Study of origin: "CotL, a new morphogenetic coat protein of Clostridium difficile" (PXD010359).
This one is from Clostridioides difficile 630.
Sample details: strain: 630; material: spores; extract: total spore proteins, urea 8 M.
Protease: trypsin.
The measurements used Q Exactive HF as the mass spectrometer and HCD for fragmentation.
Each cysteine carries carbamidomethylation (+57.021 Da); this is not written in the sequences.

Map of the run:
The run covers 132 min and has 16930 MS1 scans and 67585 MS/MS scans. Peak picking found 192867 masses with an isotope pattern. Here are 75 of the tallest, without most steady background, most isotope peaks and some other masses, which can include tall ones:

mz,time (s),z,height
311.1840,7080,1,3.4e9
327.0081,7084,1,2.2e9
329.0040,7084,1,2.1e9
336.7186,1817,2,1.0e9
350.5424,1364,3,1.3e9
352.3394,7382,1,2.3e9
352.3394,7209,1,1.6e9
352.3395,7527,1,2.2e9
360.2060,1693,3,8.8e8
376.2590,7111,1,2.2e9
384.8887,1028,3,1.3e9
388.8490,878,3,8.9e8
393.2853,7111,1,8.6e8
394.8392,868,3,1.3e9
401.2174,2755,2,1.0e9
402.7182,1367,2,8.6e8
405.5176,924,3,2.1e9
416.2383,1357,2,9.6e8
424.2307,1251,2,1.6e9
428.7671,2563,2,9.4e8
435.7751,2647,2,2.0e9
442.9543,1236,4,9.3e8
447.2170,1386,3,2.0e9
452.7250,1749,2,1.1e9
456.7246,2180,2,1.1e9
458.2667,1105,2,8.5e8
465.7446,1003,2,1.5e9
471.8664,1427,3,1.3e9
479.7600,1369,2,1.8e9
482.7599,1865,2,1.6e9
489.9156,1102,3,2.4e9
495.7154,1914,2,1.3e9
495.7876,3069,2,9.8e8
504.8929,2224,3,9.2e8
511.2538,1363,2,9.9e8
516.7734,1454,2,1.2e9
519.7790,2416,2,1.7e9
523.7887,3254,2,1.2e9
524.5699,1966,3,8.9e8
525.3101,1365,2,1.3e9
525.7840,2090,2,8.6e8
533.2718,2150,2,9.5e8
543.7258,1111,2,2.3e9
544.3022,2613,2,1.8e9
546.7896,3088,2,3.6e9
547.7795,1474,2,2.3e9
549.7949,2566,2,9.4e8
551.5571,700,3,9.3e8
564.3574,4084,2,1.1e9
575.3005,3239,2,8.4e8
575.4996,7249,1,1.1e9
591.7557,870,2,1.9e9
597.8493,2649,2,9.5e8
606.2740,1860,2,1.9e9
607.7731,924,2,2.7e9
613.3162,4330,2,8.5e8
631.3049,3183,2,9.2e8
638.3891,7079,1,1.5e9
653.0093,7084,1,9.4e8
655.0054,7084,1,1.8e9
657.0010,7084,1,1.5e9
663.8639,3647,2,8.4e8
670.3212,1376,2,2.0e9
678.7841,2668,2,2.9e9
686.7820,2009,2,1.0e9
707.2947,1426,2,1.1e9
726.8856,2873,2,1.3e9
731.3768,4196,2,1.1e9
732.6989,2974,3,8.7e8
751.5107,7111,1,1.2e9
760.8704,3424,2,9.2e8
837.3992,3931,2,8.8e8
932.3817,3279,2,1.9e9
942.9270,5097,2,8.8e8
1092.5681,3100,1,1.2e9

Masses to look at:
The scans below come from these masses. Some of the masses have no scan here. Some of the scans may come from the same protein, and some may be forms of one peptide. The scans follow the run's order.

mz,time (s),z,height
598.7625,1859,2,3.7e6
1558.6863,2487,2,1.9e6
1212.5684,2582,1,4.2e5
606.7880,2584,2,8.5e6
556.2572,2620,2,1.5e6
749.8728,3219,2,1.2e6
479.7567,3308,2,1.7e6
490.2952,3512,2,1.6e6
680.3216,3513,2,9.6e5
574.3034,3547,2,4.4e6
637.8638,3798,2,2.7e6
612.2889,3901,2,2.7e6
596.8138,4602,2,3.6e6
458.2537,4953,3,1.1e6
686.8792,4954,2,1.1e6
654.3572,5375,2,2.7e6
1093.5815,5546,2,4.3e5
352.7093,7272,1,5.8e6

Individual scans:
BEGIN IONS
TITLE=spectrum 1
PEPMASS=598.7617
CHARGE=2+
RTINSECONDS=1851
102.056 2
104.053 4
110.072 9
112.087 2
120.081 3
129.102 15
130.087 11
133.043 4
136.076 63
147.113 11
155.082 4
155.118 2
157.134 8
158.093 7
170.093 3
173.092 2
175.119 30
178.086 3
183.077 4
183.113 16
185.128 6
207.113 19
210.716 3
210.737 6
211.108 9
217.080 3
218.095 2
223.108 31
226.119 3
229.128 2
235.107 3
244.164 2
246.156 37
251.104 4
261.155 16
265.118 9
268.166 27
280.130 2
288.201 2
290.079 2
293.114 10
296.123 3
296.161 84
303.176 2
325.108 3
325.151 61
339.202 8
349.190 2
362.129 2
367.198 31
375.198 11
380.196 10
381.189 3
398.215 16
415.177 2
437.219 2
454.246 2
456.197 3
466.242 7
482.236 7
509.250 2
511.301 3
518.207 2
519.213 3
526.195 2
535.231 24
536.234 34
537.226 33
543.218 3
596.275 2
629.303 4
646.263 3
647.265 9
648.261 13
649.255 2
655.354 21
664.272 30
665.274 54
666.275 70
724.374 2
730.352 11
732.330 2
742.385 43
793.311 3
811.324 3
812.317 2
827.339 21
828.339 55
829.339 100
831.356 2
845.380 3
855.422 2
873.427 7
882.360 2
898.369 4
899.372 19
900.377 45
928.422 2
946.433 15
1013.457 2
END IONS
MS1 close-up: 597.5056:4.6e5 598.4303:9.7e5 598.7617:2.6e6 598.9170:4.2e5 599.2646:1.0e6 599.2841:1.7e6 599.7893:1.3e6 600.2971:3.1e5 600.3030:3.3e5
Fragment matches:
- 112.087: imm R-NH3
- 136.076: imm Y
- 158.093: y1-NH3
- 175.119: y1
- 223.108: a2
- 251.104: b2
- 303.176: y3
- 466.242: y4
- 629.303: y5
- 730.352: y6
- 845.380: y7
- 928.422: y8-H2O
- 946.433: y8
Best candidate: SYTDTYYAGR [0.70]
Source protein: Subtilisin-like serine germination related protease (cspC, Q185C0), if the peptide is right

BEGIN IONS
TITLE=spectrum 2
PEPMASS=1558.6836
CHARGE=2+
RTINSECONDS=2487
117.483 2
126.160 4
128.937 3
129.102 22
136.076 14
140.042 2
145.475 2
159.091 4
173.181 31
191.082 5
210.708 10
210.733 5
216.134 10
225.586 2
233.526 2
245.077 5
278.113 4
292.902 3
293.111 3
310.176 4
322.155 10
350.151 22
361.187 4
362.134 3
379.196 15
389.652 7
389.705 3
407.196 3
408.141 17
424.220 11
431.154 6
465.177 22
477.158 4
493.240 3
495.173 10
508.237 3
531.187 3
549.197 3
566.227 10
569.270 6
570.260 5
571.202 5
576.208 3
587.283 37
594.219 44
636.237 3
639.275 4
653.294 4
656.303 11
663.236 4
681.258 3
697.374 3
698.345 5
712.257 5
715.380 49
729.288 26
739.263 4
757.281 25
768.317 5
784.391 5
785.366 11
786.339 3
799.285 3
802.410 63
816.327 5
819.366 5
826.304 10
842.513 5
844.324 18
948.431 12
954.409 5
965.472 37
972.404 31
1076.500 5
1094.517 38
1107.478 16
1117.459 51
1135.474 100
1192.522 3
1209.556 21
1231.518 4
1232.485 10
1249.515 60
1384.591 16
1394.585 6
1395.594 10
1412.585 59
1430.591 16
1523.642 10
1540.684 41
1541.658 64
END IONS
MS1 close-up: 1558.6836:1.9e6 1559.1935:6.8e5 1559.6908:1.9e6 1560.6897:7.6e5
Fragment matches: -
Best candidate: unknown

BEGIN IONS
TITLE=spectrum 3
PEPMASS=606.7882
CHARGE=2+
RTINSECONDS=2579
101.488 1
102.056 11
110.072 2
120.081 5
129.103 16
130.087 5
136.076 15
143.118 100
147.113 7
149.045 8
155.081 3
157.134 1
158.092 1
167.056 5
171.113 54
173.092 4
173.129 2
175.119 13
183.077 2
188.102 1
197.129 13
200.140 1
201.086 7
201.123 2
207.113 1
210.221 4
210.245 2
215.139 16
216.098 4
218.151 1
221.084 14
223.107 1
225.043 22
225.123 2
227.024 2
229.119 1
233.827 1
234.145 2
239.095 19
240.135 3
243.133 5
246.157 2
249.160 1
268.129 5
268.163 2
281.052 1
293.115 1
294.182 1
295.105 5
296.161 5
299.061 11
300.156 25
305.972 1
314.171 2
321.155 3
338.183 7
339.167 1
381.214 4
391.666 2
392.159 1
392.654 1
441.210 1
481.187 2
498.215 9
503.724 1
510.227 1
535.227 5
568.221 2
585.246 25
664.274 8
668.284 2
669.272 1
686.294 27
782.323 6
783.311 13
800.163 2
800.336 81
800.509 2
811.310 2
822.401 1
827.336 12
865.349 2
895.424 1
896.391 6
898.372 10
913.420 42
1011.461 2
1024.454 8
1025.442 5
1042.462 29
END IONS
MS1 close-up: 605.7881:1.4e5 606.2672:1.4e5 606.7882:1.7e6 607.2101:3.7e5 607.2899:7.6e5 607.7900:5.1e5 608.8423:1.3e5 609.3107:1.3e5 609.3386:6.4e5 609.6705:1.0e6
Fragment matches:
- 102.056: imm E
- 136.076: imm Y
- 143.118: a2
- 158.092: y1-NH3
- 171.113: b2
- 175.119: y1
- 188.102: internal NT-CO
- 215.139: internal IE-CO
- 216.098: internal NT
- 225.123: internal IE-H2O
- 243.133: internal IE
- 300.156: b3
- 321.155: y2-NH3
- 338.183: y2
- 391.666: y6-H2O²⁺
- 392.159: y6-NH3²⁺
- 481.187: y3-NH3
- 498.215: y3
- 568.221: y4-NH3
- 585.246: y4
- 668.284: y5-H2O
- 669.272: y5-NH3
- 686.294: y5
- 782.323: y6-H2O
- 783.311: y6-NH3
- 800.336: y6
- 896.391: y7-NH3
- 913.420: y7
- 1024.454: y8-H2O
- 1025.442: y8-NH3
- 1042.462: y8
Best candidate: GIEINTSCYR [0.99]
Source protein: Histidinol-phosphatase (CD630_10690, Q18AS0)

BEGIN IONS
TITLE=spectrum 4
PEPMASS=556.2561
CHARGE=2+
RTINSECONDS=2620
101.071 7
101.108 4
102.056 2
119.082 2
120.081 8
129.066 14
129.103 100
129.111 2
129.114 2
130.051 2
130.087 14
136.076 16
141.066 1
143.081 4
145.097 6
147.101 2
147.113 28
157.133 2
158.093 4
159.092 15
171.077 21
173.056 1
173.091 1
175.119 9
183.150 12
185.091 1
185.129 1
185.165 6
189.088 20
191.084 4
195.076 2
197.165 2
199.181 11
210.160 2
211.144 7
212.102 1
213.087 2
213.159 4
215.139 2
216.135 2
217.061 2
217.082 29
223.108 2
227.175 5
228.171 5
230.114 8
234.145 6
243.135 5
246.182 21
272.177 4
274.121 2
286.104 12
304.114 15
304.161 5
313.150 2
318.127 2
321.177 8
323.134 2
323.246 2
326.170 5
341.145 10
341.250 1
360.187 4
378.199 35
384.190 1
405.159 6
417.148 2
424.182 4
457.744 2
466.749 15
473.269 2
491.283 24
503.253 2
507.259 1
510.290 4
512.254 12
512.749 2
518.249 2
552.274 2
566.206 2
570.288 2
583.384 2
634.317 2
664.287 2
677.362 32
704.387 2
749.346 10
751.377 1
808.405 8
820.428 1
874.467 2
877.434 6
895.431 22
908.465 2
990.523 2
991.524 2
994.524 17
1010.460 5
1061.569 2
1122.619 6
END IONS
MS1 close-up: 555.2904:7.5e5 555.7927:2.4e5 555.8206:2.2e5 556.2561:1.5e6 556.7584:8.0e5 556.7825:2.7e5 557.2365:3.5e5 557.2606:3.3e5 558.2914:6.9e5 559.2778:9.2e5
Fragment matches:
- 101.108: imm K
- 129.103: y1-H2O
- 130.087: y1-NH3
- 147.113: y1
- 159.092: imm W
- 189.088: a2
- 216.135: y2-H2O
- 217.082: b2
- 234.145: y2
- 286.104: b3-H2O
- 304.114: b3
- 321.177: y3
- 360.187: y4-H2O
- 378.199: y4
- 405.159: internal SMW
- 417.148: b4-H2O
- 473.269: y5-H2O
- 491.283: y5
- 677.362: y6
- 808.405: y7
- 895.431: y8
- 1010.460: y9
Best candidate: TDSMWIGSSK [0.99]
Source protein: Subtilisin-like serine germination related protease (cspC, Q185C0)

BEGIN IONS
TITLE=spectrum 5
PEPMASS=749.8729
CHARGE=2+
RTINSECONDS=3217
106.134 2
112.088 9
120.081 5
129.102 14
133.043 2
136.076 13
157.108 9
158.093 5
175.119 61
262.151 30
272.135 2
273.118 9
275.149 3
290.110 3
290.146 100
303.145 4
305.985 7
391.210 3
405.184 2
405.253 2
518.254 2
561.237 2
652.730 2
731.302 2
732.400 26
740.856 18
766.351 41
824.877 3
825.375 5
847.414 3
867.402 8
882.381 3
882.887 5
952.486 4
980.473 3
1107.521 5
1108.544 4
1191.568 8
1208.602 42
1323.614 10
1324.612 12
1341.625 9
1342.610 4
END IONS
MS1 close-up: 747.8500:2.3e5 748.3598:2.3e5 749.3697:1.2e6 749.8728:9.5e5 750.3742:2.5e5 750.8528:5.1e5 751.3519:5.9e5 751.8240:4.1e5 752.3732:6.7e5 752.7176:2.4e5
Fragment matches:
- 112.088: imm R-NH3
- 136.076: imm Y
- 157.108: y1-H2O
- 158.093: y1-NH3
- 175.119: y1
- 272.135: y2-H2O
- 273.118: y2-NH3
- 290.146: y2
- 303.145: b2-NH3
- 391.210: b3
- 518.254: y4
- 732.400: y6
- 740.856: precursor-NH3²⁺
- 766.351: b6
- 847.414: y7
- 867.402: b7
- 952.486: a8
- 980.473: b8
- 1107.521: y9
- 1191.568: b10-NH3
- 1208.602: b10
- 1323.614: b11
- 1324.612: y11-NH3
- 1341.625: y11
Best candidate: RYAPYDTILDDR with an M+1 precursor [0.99]
Source protein: Histidinol-phosphatase (CD630_10690, Q18AS0)

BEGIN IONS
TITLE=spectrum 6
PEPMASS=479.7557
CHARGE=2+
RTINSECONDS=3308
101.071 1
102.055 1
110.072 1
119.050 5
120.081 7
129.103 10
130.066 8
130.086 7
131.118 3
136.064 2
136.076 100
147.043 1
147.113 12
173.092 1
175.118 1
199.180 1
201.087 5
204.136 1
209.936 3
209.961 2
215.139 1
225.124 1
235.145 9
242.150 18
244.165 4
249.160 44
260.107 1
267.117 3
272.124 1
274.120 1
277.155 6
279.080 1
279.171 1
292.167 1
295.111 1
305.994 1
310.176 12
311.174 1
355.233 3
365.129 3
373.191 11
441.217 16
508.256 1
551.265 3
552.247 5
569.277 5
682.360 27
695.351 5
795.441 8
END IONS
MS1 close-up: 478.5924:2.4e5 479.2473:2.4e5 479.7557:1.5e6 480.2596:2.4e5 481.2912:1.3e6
Fragment matches:
- 101.071: imm Q
- 129.103: y1-H2O
- 130.086: y1-NH3
- 136.076: imm Y
- 147.113: y1
- 242.150: internal LQ
- 249.160: a2
- 260.107: internal QM
- 267.117: internal MY-CO
- 277.155: b2
- 292.167: y2-H2O
- 295.111: internal MY
- 310.176: y2
- 355.233: internal ILQ
- 373.191: internal LQM
- 441.217: y3
- 551.265: y4-H2O
- 552.247: y4-NH3
- 569.277: y4
- 682.360: y5
- 795.441: y6
Best candidate: YILQMYK [0.99]
Source protein: Histidinol-phosphatase (CD630_10690, Q18AS0)

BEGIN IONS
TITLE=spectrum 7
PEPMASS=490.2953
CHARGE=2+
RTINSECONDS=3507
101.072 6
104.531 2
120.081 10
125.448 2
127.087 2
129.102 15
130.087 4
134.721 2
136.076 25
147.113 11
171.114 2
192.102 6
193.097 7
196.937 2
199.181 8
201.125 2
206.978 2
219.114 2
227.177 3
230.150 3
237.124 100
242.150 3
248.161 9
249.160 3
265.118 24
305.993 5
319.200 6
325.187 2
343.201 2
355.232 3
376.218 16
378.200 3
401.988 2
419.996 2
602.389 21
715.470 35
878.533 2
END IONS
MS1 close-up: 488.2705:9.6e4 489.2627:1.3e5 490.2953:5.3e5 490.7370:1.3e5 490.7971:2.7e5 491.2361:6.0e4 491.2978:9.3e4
Fragment matches:
- 129.102: y1-H2O
- 130.087: y1-NH3
- 136.076: imm Y
- 147.113: y1
- 171.114: internal LG
- 199.181: internal LI-CO
- 227.177: internal LI
- 230.150: y2-H2O
- 237.124: a2
- 242.150: internal LGA
- 248.161: y2
- 265.118: b2
- 319.200: y3
- 355.232: internal ILGA
- 376.218: y4
- 378.200: b3
- 602.389: y6
- 715.470: y7
- 878.533: y8
Best candidate: TYLILGATK [0.99]
Source protein: Subtilisin-like serine germination related protease (cspC, Q185C0)

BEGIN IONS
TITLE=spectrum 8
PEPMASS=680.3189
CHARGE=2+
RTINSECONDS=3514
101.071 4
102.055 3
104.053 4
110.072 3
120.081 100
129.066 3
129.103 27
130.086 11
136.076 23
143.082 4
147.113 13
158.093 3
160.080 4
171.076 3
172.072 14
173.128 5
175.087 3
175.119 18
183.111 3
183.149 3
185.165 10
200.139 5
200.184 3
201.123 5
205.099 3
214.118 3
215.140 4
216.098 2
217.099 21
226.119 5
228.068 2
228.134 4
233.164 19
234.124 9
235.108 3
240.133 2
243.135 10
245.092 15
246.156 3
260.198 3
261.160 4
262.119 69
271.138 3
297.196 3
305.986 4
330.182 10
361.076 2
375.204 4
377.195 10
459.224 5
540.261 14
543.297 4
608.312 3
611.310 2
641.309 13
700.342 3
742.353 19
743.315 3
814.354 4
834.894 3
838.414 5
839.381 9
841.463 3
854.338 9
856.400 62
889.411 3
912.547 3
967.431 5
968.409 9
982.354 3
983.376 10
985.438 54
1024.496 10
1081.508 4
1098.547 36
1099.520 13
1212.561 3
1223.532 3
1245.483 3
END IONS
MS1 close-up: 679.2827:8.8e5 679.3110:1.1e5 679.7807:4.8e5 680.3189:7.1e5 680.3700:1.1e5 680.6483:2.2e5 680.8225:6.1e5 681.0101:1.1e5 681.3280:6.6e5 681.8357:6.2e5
Fragment matches:
- 102.055: imm E
- 104.053: imm M
- 120.081: imm F
- 136.076: imm Y
- 158.093: y1-NH3
- 175.119: y1
- 200.139: internal NL-CO
- 215.140: internal LE-CO
- 216.098: internal NT
- 228.134: internal NL
- 234.124: a2
- 235.108: internal YA
- 243.135: internal LE
- 245.092: b2-NH3
- 262.119: b2
- 375.204: b3
- 377.195: y3
- 540.261: y4
- 641.309: y5
- 742.353: y6
- 839.381: y7-NH3
- 856.400: y7
- 967.431: y8-H2O
- 968.409: y8-NH3
- 985.438: y8
- 1081.508: y9-NH3
- 1212.561: y10
Best candidate: FNLENTTYAMR [0.99]
Source protein: Subtilisin-like serine germination related protease (cspC, Q185C0)

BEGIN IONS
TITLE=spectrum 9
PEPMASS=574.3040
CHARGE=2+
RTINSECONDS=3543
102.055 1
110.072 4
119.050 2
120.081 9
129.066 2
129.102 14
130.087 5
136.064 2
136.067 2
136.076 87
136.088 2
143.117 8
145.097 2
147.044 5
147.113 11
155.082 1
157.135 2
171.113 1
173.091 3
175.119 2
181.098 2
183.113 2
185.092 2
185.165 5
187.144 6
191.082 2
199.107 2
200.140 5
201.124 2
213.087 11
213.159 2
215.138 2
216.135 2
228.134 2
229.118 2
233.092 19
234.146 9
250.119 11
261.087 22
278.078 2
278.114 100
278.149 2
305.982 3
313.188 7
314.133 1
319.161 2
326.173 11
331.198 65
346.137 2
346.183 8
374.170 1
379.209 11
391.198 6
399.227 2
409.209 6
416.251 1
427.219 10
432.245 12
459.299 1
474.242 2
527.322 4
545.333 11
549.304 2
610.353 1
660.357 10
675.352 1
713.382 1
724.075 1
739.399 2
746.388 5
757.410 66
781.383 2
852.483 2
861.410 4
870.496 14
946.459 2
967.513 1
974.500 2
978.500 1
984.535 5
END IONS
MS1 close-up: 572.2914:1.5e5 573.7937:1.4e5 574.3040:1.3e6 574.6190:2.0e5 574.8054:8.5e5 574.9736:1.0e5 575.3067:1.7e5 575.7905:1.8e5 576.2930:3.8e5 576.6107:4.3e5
Fragment matches:
- 129.102: y1-H2O
- 130.087: y1-NH3
- 136.076: imm Y
- 147.113: y1
- 171.113: internal TP-CO
- 181.098: internal TP-H2O
- 185.092: internal PS
- 187.144: internal LT-CO
- 199.107: internal TP
- 200.140: internal NL-CO
- 201.124: internal DL-CO
- 213.087: internal PD
- 215.138: internal LT
- 216.135: y2-H2O
- 228.134: internal NL
- 229.118: internal DL
- 234.146: y2
- 250.119: a2
- 261.087: b2-NH3
- 278.114: b2
- 313.188: y3-H2O
- 326.173: internal LPD
- 331.198: y3
- 374.170: b3-NH3
- 379.209: y7²⁺
- 391.198: b3
- 399.227: internal LTPS
- 427.219: internal PDLT
- 432.245: y4
- 527.322: y5-H2O
- 545.333: y5
- 660.357: y6
- 739.399: y7-H2O
- 757.410: y7
- 852.483: y8-H2O
- 870.496: y8
- 967.513: y9-NH3
- 984.535: y9
Best candidate: YNLPDLTPSK [0.99]
Source protein: Histidinol-phosphatase (CD630_10690, Q18AS0)

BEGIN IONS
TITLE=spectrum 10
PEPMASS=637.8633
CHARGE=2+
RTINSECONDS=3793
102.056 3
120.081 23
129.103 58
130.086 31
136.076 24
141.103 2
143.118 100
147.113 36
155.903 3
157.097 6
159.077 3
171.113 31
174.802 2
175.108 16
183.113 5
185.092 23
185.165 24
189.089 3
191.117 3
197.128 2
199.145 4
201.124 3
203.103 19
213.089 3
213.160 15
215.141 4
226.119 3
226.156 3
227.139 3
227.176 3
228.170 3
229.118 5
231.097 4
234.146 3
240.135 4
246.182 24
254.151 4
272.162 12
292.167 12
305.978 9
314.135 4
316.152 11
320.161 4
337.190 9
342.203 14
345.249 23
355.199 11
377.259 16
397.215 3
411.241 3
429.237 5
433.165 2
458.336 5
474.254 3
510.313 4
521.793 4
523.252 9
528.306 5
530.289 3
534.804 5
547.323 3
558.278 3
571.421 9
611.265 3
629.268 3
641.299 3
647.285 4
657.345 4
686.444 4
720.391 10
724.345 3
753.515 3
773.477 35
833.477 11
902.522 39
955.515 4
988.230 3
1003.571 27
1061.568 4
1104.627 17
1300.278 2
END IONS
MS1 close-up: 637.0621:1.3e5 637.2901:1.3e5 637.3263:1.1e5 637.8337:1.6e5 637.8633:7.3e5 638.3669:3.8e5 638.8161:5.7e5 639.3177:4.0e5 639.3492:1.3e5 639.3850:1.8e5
Fragment matches:
- 102.056: imm E
- 129.103: y1-H2O
- 130.086: y1-NH3
- 143.118: a2
- 147.113: y1
- 171.113: b2
- 175.108: internal TT-CO
- 185.092: internal TT-H2O
- 185.165: internal IV-CO
- 197.128: internal IT-H2O
- 199.145: internal VV
- 201.124: internal DL-CO
- 203.103: internal TT
- 213.089: internal TE-H2O
- 213.160: internal IV
- 215.141: internal IT
- 227.176: internal LI
- 228.170: y2-H2O
- 229.118: internal DL
- 231.097: internal TE
- 246.182: y2
- 254.151: b3-H2O
- 272.162: b3
- 316.152: internal SDL
- 342.203: internal DLI
- 345.249: y3
- 355.199: b4-H2O
- 429.237: internal SDLI
- 458.336: y4
- 571.421: y5
- 686.444: y6
- 773.477: y7
- 902.522: y8
- 1003.571: y9
- 1104.627: y10
Best candidate: GITTESDLIVVK [0.99]
Source protein: Subtilisin-like serine germination related protease (cspC, Q185C0)

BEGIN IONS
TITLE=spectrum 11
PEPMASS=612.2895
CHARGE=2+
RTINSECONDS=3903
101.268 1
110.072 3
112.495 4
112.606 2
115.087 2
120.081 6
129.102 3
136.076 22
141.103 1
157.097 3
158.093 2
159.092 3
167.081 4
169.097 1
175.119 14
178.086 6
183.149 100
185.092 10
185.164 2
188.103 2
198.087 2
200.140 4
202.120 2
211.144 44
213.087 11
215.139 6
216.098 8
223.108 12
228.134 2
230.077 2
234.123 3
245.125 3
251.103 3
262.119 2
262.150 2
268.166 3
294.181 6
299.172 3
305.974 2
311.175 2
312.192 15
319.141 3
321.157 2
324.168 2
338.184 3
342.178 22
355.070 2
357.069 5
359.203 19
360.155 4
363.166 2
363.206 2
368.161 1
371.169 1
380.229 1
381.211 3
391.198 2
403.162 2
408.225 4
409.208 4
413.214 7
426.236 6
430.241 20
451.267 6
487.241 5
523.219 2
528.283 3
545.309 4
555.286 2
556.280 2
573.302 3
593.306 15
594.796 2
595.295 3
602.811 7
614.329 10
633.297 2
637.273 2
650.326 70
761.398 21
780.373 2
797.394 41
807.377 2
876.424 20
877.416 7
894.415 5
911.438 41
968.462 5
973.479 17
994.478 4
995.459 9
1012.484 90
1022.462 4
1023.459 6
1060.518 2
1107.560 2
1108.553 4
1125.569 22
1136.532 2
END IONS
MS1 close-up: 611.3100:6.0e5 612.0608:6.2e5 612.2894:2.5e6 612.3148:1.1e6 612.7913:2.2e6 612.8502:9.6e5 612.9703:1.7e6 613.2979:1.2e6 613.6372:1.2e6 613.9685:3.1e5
Fragment matches:
- 120.081: imm F
- 136.076: imm Y
- 158.093: y1-NH3
- 175.119: y1
- 223.108: a2
- 251.103: b2
- 321.157: y2-NH3
- 338.184: y2
- 451.267: y3
- 487.241: y7²⁺
- 614.329: y4
- 761.398: y5
- 876.424: y6
- 973.479: y7
- 1060.518: y8
Best candidate: YSPDFYIYR [0.99]
Source protein: Subtilisin-like serine germination related protease (cspC, Q185C0)

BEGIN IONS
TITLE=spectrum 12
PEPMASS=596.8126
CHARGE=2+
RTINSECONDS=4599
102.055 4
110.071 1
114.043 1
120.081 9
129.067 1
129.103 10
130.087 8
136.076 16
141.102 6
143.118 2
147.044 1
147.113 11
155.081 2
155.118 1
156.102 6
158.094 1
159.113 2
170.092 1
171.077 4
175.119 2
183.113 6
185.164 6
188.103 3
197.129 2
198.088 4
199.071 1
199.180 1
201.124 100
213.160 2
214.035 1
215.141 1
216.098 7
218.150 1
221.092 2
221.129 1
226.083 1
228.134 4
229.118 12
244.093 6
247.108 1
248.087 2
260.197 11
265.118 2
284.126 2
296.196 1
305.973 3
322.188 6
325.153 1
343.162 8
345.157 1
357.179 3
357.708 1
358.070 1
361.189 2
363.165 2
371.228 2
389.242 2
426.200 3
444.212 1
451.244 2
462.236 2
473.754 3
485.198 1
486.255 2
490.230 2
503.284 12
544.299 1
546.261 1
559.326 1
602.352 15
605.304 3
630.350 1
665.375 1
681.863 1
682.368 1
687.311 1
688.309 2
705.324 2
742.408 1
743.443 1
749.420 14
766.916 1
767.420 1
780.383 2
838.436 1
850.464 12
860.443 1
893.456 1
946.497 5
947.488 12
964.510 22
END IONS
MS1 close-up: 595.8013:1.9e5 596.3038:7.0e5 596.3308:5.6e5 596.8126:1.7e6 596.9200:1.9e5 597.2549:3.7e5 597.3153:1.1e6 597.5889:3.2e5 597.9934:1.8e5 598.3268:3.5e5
Fragment matches:
- 102.055: imm E
- 120.081: imm F
- 129.103: y1-H2O
- 130.087: y1-NH3
- 147.113: y1
- 188.103: internal NT-CO
- 198.088: internal NT-H2O
- 201.124: a2
- 216.098: internal NT
- 226.083: internal NE-H2O
- 228.134: internal IN
- 229.118: b2
- 244.093: internal NE
- 260.197: y2
- 325.153: b3-H2O
- 343.162: b3
- 345.157: internal NTF-H2O
- 357.179: internal NEL
- 361.189: internal FVN
- 363.165: internal NTF
- 371.228: y3-H2O
- 389.242: y3
- 426.200: b4-H2O
- 444.212: b4
- 462.236: internal NTFV
- 473.754: y8-H2O²⁺
- 486.255: y4-NH3
- 490.230: internal FVNE
- 503.284: y4
- 602.352: y5
- 749.420: y6
- 850.464: y7
- 946.497: y8-H2O
- 947.488: y8-NH3
- 964.510: y8
Best candidate: DINTFVNELK [0.99]
Source protein: Transcriptional repressor NrdR (nrdR, Q182X3)

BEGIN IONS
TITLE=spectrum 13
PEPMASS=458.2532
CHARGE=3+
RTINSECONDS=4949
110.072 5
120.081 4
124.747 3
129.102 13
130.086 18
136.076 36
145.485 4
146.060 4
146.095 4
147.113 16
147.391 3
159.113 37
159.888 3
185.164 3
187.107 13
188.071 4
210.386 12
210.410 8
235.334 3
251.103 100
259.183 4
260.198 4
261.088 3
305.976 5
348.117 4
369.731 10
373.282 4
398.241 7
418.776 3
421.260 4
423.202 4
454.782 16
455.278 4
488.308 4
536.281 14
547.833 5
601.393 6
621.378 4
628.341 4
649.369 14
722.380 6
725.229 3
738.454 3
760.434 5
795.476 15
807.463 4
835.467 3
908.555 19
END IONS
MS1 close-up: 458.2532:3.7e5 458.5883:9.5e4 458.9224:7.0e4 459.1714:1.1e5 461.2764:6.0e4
Fragment matches:
- 110.072: imm H
- 129.102: y1-H2O
- 130.086: y1-NH3
- 136.076: imm Y
- 147.113: y1
- 159.113: internal SV-CO
- 187.107: internal SV
- 251.103: a2
- 260.198: y2
- 261.088: b2-H2O
- 348.117: b3-H2O
- 369.731: y6²⁺
- 373.282: y3
- 398.241: y7²⁺
- 421.260: internal LGHL
- 423.202: internal GHLD
- 454.782: y8²⁺
- 488.308: y4
- 547.833: y10²⁺
- 601.393: y5
- 738.454: y6
- 795.476: y7
- 908.555: y8
Best candidate: DYSVLGHLDLIK [0.99]
Source protein: Histidinol-phosphatase (CD630_10690, Q18AS0)

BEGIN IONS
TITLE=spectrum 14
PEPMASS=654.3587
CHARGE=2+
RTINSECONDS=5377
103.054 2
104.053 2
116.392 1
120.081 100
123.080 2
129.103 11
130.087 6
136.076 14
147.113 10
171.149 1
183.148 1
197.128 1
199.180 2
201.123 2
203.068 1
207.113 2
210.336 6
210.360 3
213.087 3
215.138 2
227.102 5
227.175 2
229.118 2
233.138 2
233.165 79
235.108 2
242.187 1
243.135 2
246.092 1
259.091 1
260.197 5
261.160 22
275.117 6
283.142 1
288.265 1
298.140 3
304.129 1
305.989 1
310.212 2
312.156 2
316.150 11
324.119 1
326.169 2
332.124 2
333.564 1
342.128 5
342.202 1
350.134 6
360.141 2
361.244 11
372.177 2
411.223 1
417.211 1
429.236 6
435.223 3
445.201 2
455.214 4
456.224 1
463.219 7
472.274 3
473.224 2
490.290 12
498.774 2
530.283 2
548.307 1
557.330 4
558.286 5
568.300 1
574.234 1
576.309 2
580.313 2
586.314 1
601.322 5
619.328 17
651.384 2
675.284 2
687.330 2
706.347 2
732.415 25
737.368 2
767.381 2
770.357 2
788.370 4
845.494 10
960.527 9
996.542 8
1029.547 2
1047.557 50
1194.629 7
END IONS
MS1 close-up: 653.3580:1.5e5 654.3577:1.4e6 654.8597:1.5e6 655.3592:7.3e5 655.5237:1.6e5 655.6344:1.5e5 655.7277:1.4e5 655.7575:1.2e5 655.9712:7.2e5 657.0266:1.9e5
Fragment matches:
- 120.081: imm F
- 129.103: y1-H2O
- 130.087: y1-NH3
- 147.113: y1
- 197.128: internal TL-H2O
- 199.180: internal II-CO
- 201.123: internal DI-CO
- 203.068: internal SD
- 207.113: internal FS-CO
- 215.138: internal TL
- 227.175: internal II
- 229.118: internal DI
- 233.165: a2
- 235.108: internal FS
- 242.187: y2-H2O
- 243.135: internal IE
- 259.091: internal EE
- 260.197: y2
- 261.160: b2
- 298.140: internal SDI-H2O
- 316.150: internal SDI
- 332.124: internal FSD-H2O
- 342.128: internal EET-H2O
- 342.202: internal DII
- 350.134: internal FSD
- 360.141: internal EET
- 361.244: y3
- 372.177: internal IEE
- 429.236: internal SDII
- 435.223: a4
- 463.219: b4
- 472.274: y4-H2O
- 473.224: internal IEET
- 490.290: y4
- 548.307: a5
- 576.309: b5
- 601.322: y5-H2O
- 619.328: y5
- 732.415: y6
- 845.494: y7
- 960.527: y8
- 1029.547: y9-H2O
- 1047.557: y9
- 1194.629: y10
Best candidate: LFSDIIEETLK [0.99]
Source protein: Histidinol-phosphatase (CD630_10690, Q18AS0)

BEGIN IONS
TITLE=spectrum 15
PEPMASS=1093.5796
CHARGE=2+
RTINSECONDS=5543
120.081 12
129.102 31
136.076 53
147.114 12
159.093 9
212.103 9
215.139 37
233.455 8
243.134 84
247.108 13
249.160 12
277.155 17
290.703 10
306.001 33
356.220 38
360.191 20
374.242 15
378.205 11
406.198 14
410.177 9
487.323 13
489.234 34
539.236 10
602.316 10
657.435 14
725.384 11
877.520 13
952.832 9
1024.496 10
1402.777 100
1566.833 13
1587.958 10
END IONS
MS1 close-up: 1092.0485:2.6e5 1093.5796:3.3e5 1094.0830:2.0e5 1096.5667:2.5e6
Fragment matches:
- 129.102: y1-H2O
- 136.076: imm Y
- 147.114: y1
- 212.103: internal PN
- 215.139: a2
- 243.134: b2
- 249.160: internal IY-CO
- 277.155: internal IY
- 356.220: b3
- 360.191: internal IYT-H2O
- 374.242: y3
- 378.205: internal IYT
- 406.198: internal EIY
- 487.323: y4
- 602.316: b5-H2O
- 657.435: y6
- 877.520: y8
- 1402.777: y13
Best candidate: LEIYTYPNVSQGYGILNLK with an M+1 precursor [0.90]
Source protein: Subtilisin-like serine germination related protease (cspC, Q185C0)

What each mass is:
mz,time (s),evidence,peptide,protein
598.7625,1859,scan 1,SYTDTYYAGR (uncertain),"cspC, if the peptide is right"
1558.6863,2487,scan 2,no label,-
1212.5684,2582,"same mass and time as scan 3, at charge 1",GIEINTSCYR,Histidinol-phosphatase (Q18AS0)
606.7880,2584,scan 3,GIEINTSCYR,Histidinol-phosphatase (Q18AS0)
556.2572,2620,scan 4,TDSMWIGSSK,cspC
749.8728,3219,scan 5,RYAPYDTILDDR with an M+1 precursor,Histidinol-phosphatase (Q18AS0)
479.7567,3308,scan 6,YILQMYK,Histidinol-phosphatase (Q18AS0)
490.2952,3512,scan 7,TYLILGATK,cspC
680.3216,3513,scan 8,FNLENTTYAMR,cspC
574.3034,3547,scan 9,YNLPDLTPSK,Histidinol-phosphatase (Q18AS0)
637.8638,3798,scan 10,GITTESDLIVVK,cspC
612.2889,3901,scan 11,YSPDFYIYR,cspC
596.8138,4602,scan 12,DINTFVNELK,nrdR
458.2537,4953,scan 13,DYSVLGHLDLIK,Histidinol-phosphatase (Q18AS0)
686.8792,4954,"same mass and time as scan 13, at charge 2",DYSVLGHLDLIK,Histidinol-phosphatase (Q18AS0)
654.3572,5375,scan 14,LFSDIIEETLK,Histidinol-phosphatase (Q18AS0)
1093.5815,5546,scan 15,LEIYTYPNVSQGYGILNLK with an M+1 precursor,cspC
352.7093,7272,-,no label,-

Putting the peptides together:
- Scans 3, 5, 6, 9, 13 and 14: 6 peptides of Histidinol-phosphatase (CD630_10690, Q18AS0). These scans cover residues 145-179 and 187-213 of its 264 residues.
- Scans 4, 7, 8, 10, 11 and 15: 6 peptides of Subtilisin-like serine germination related protease (cspC, Q185C0). These scans cover residues 190-201, 337-345, 348-358, 441-450 and 520-547 of its 557 residues. Scan 1 may belong here too.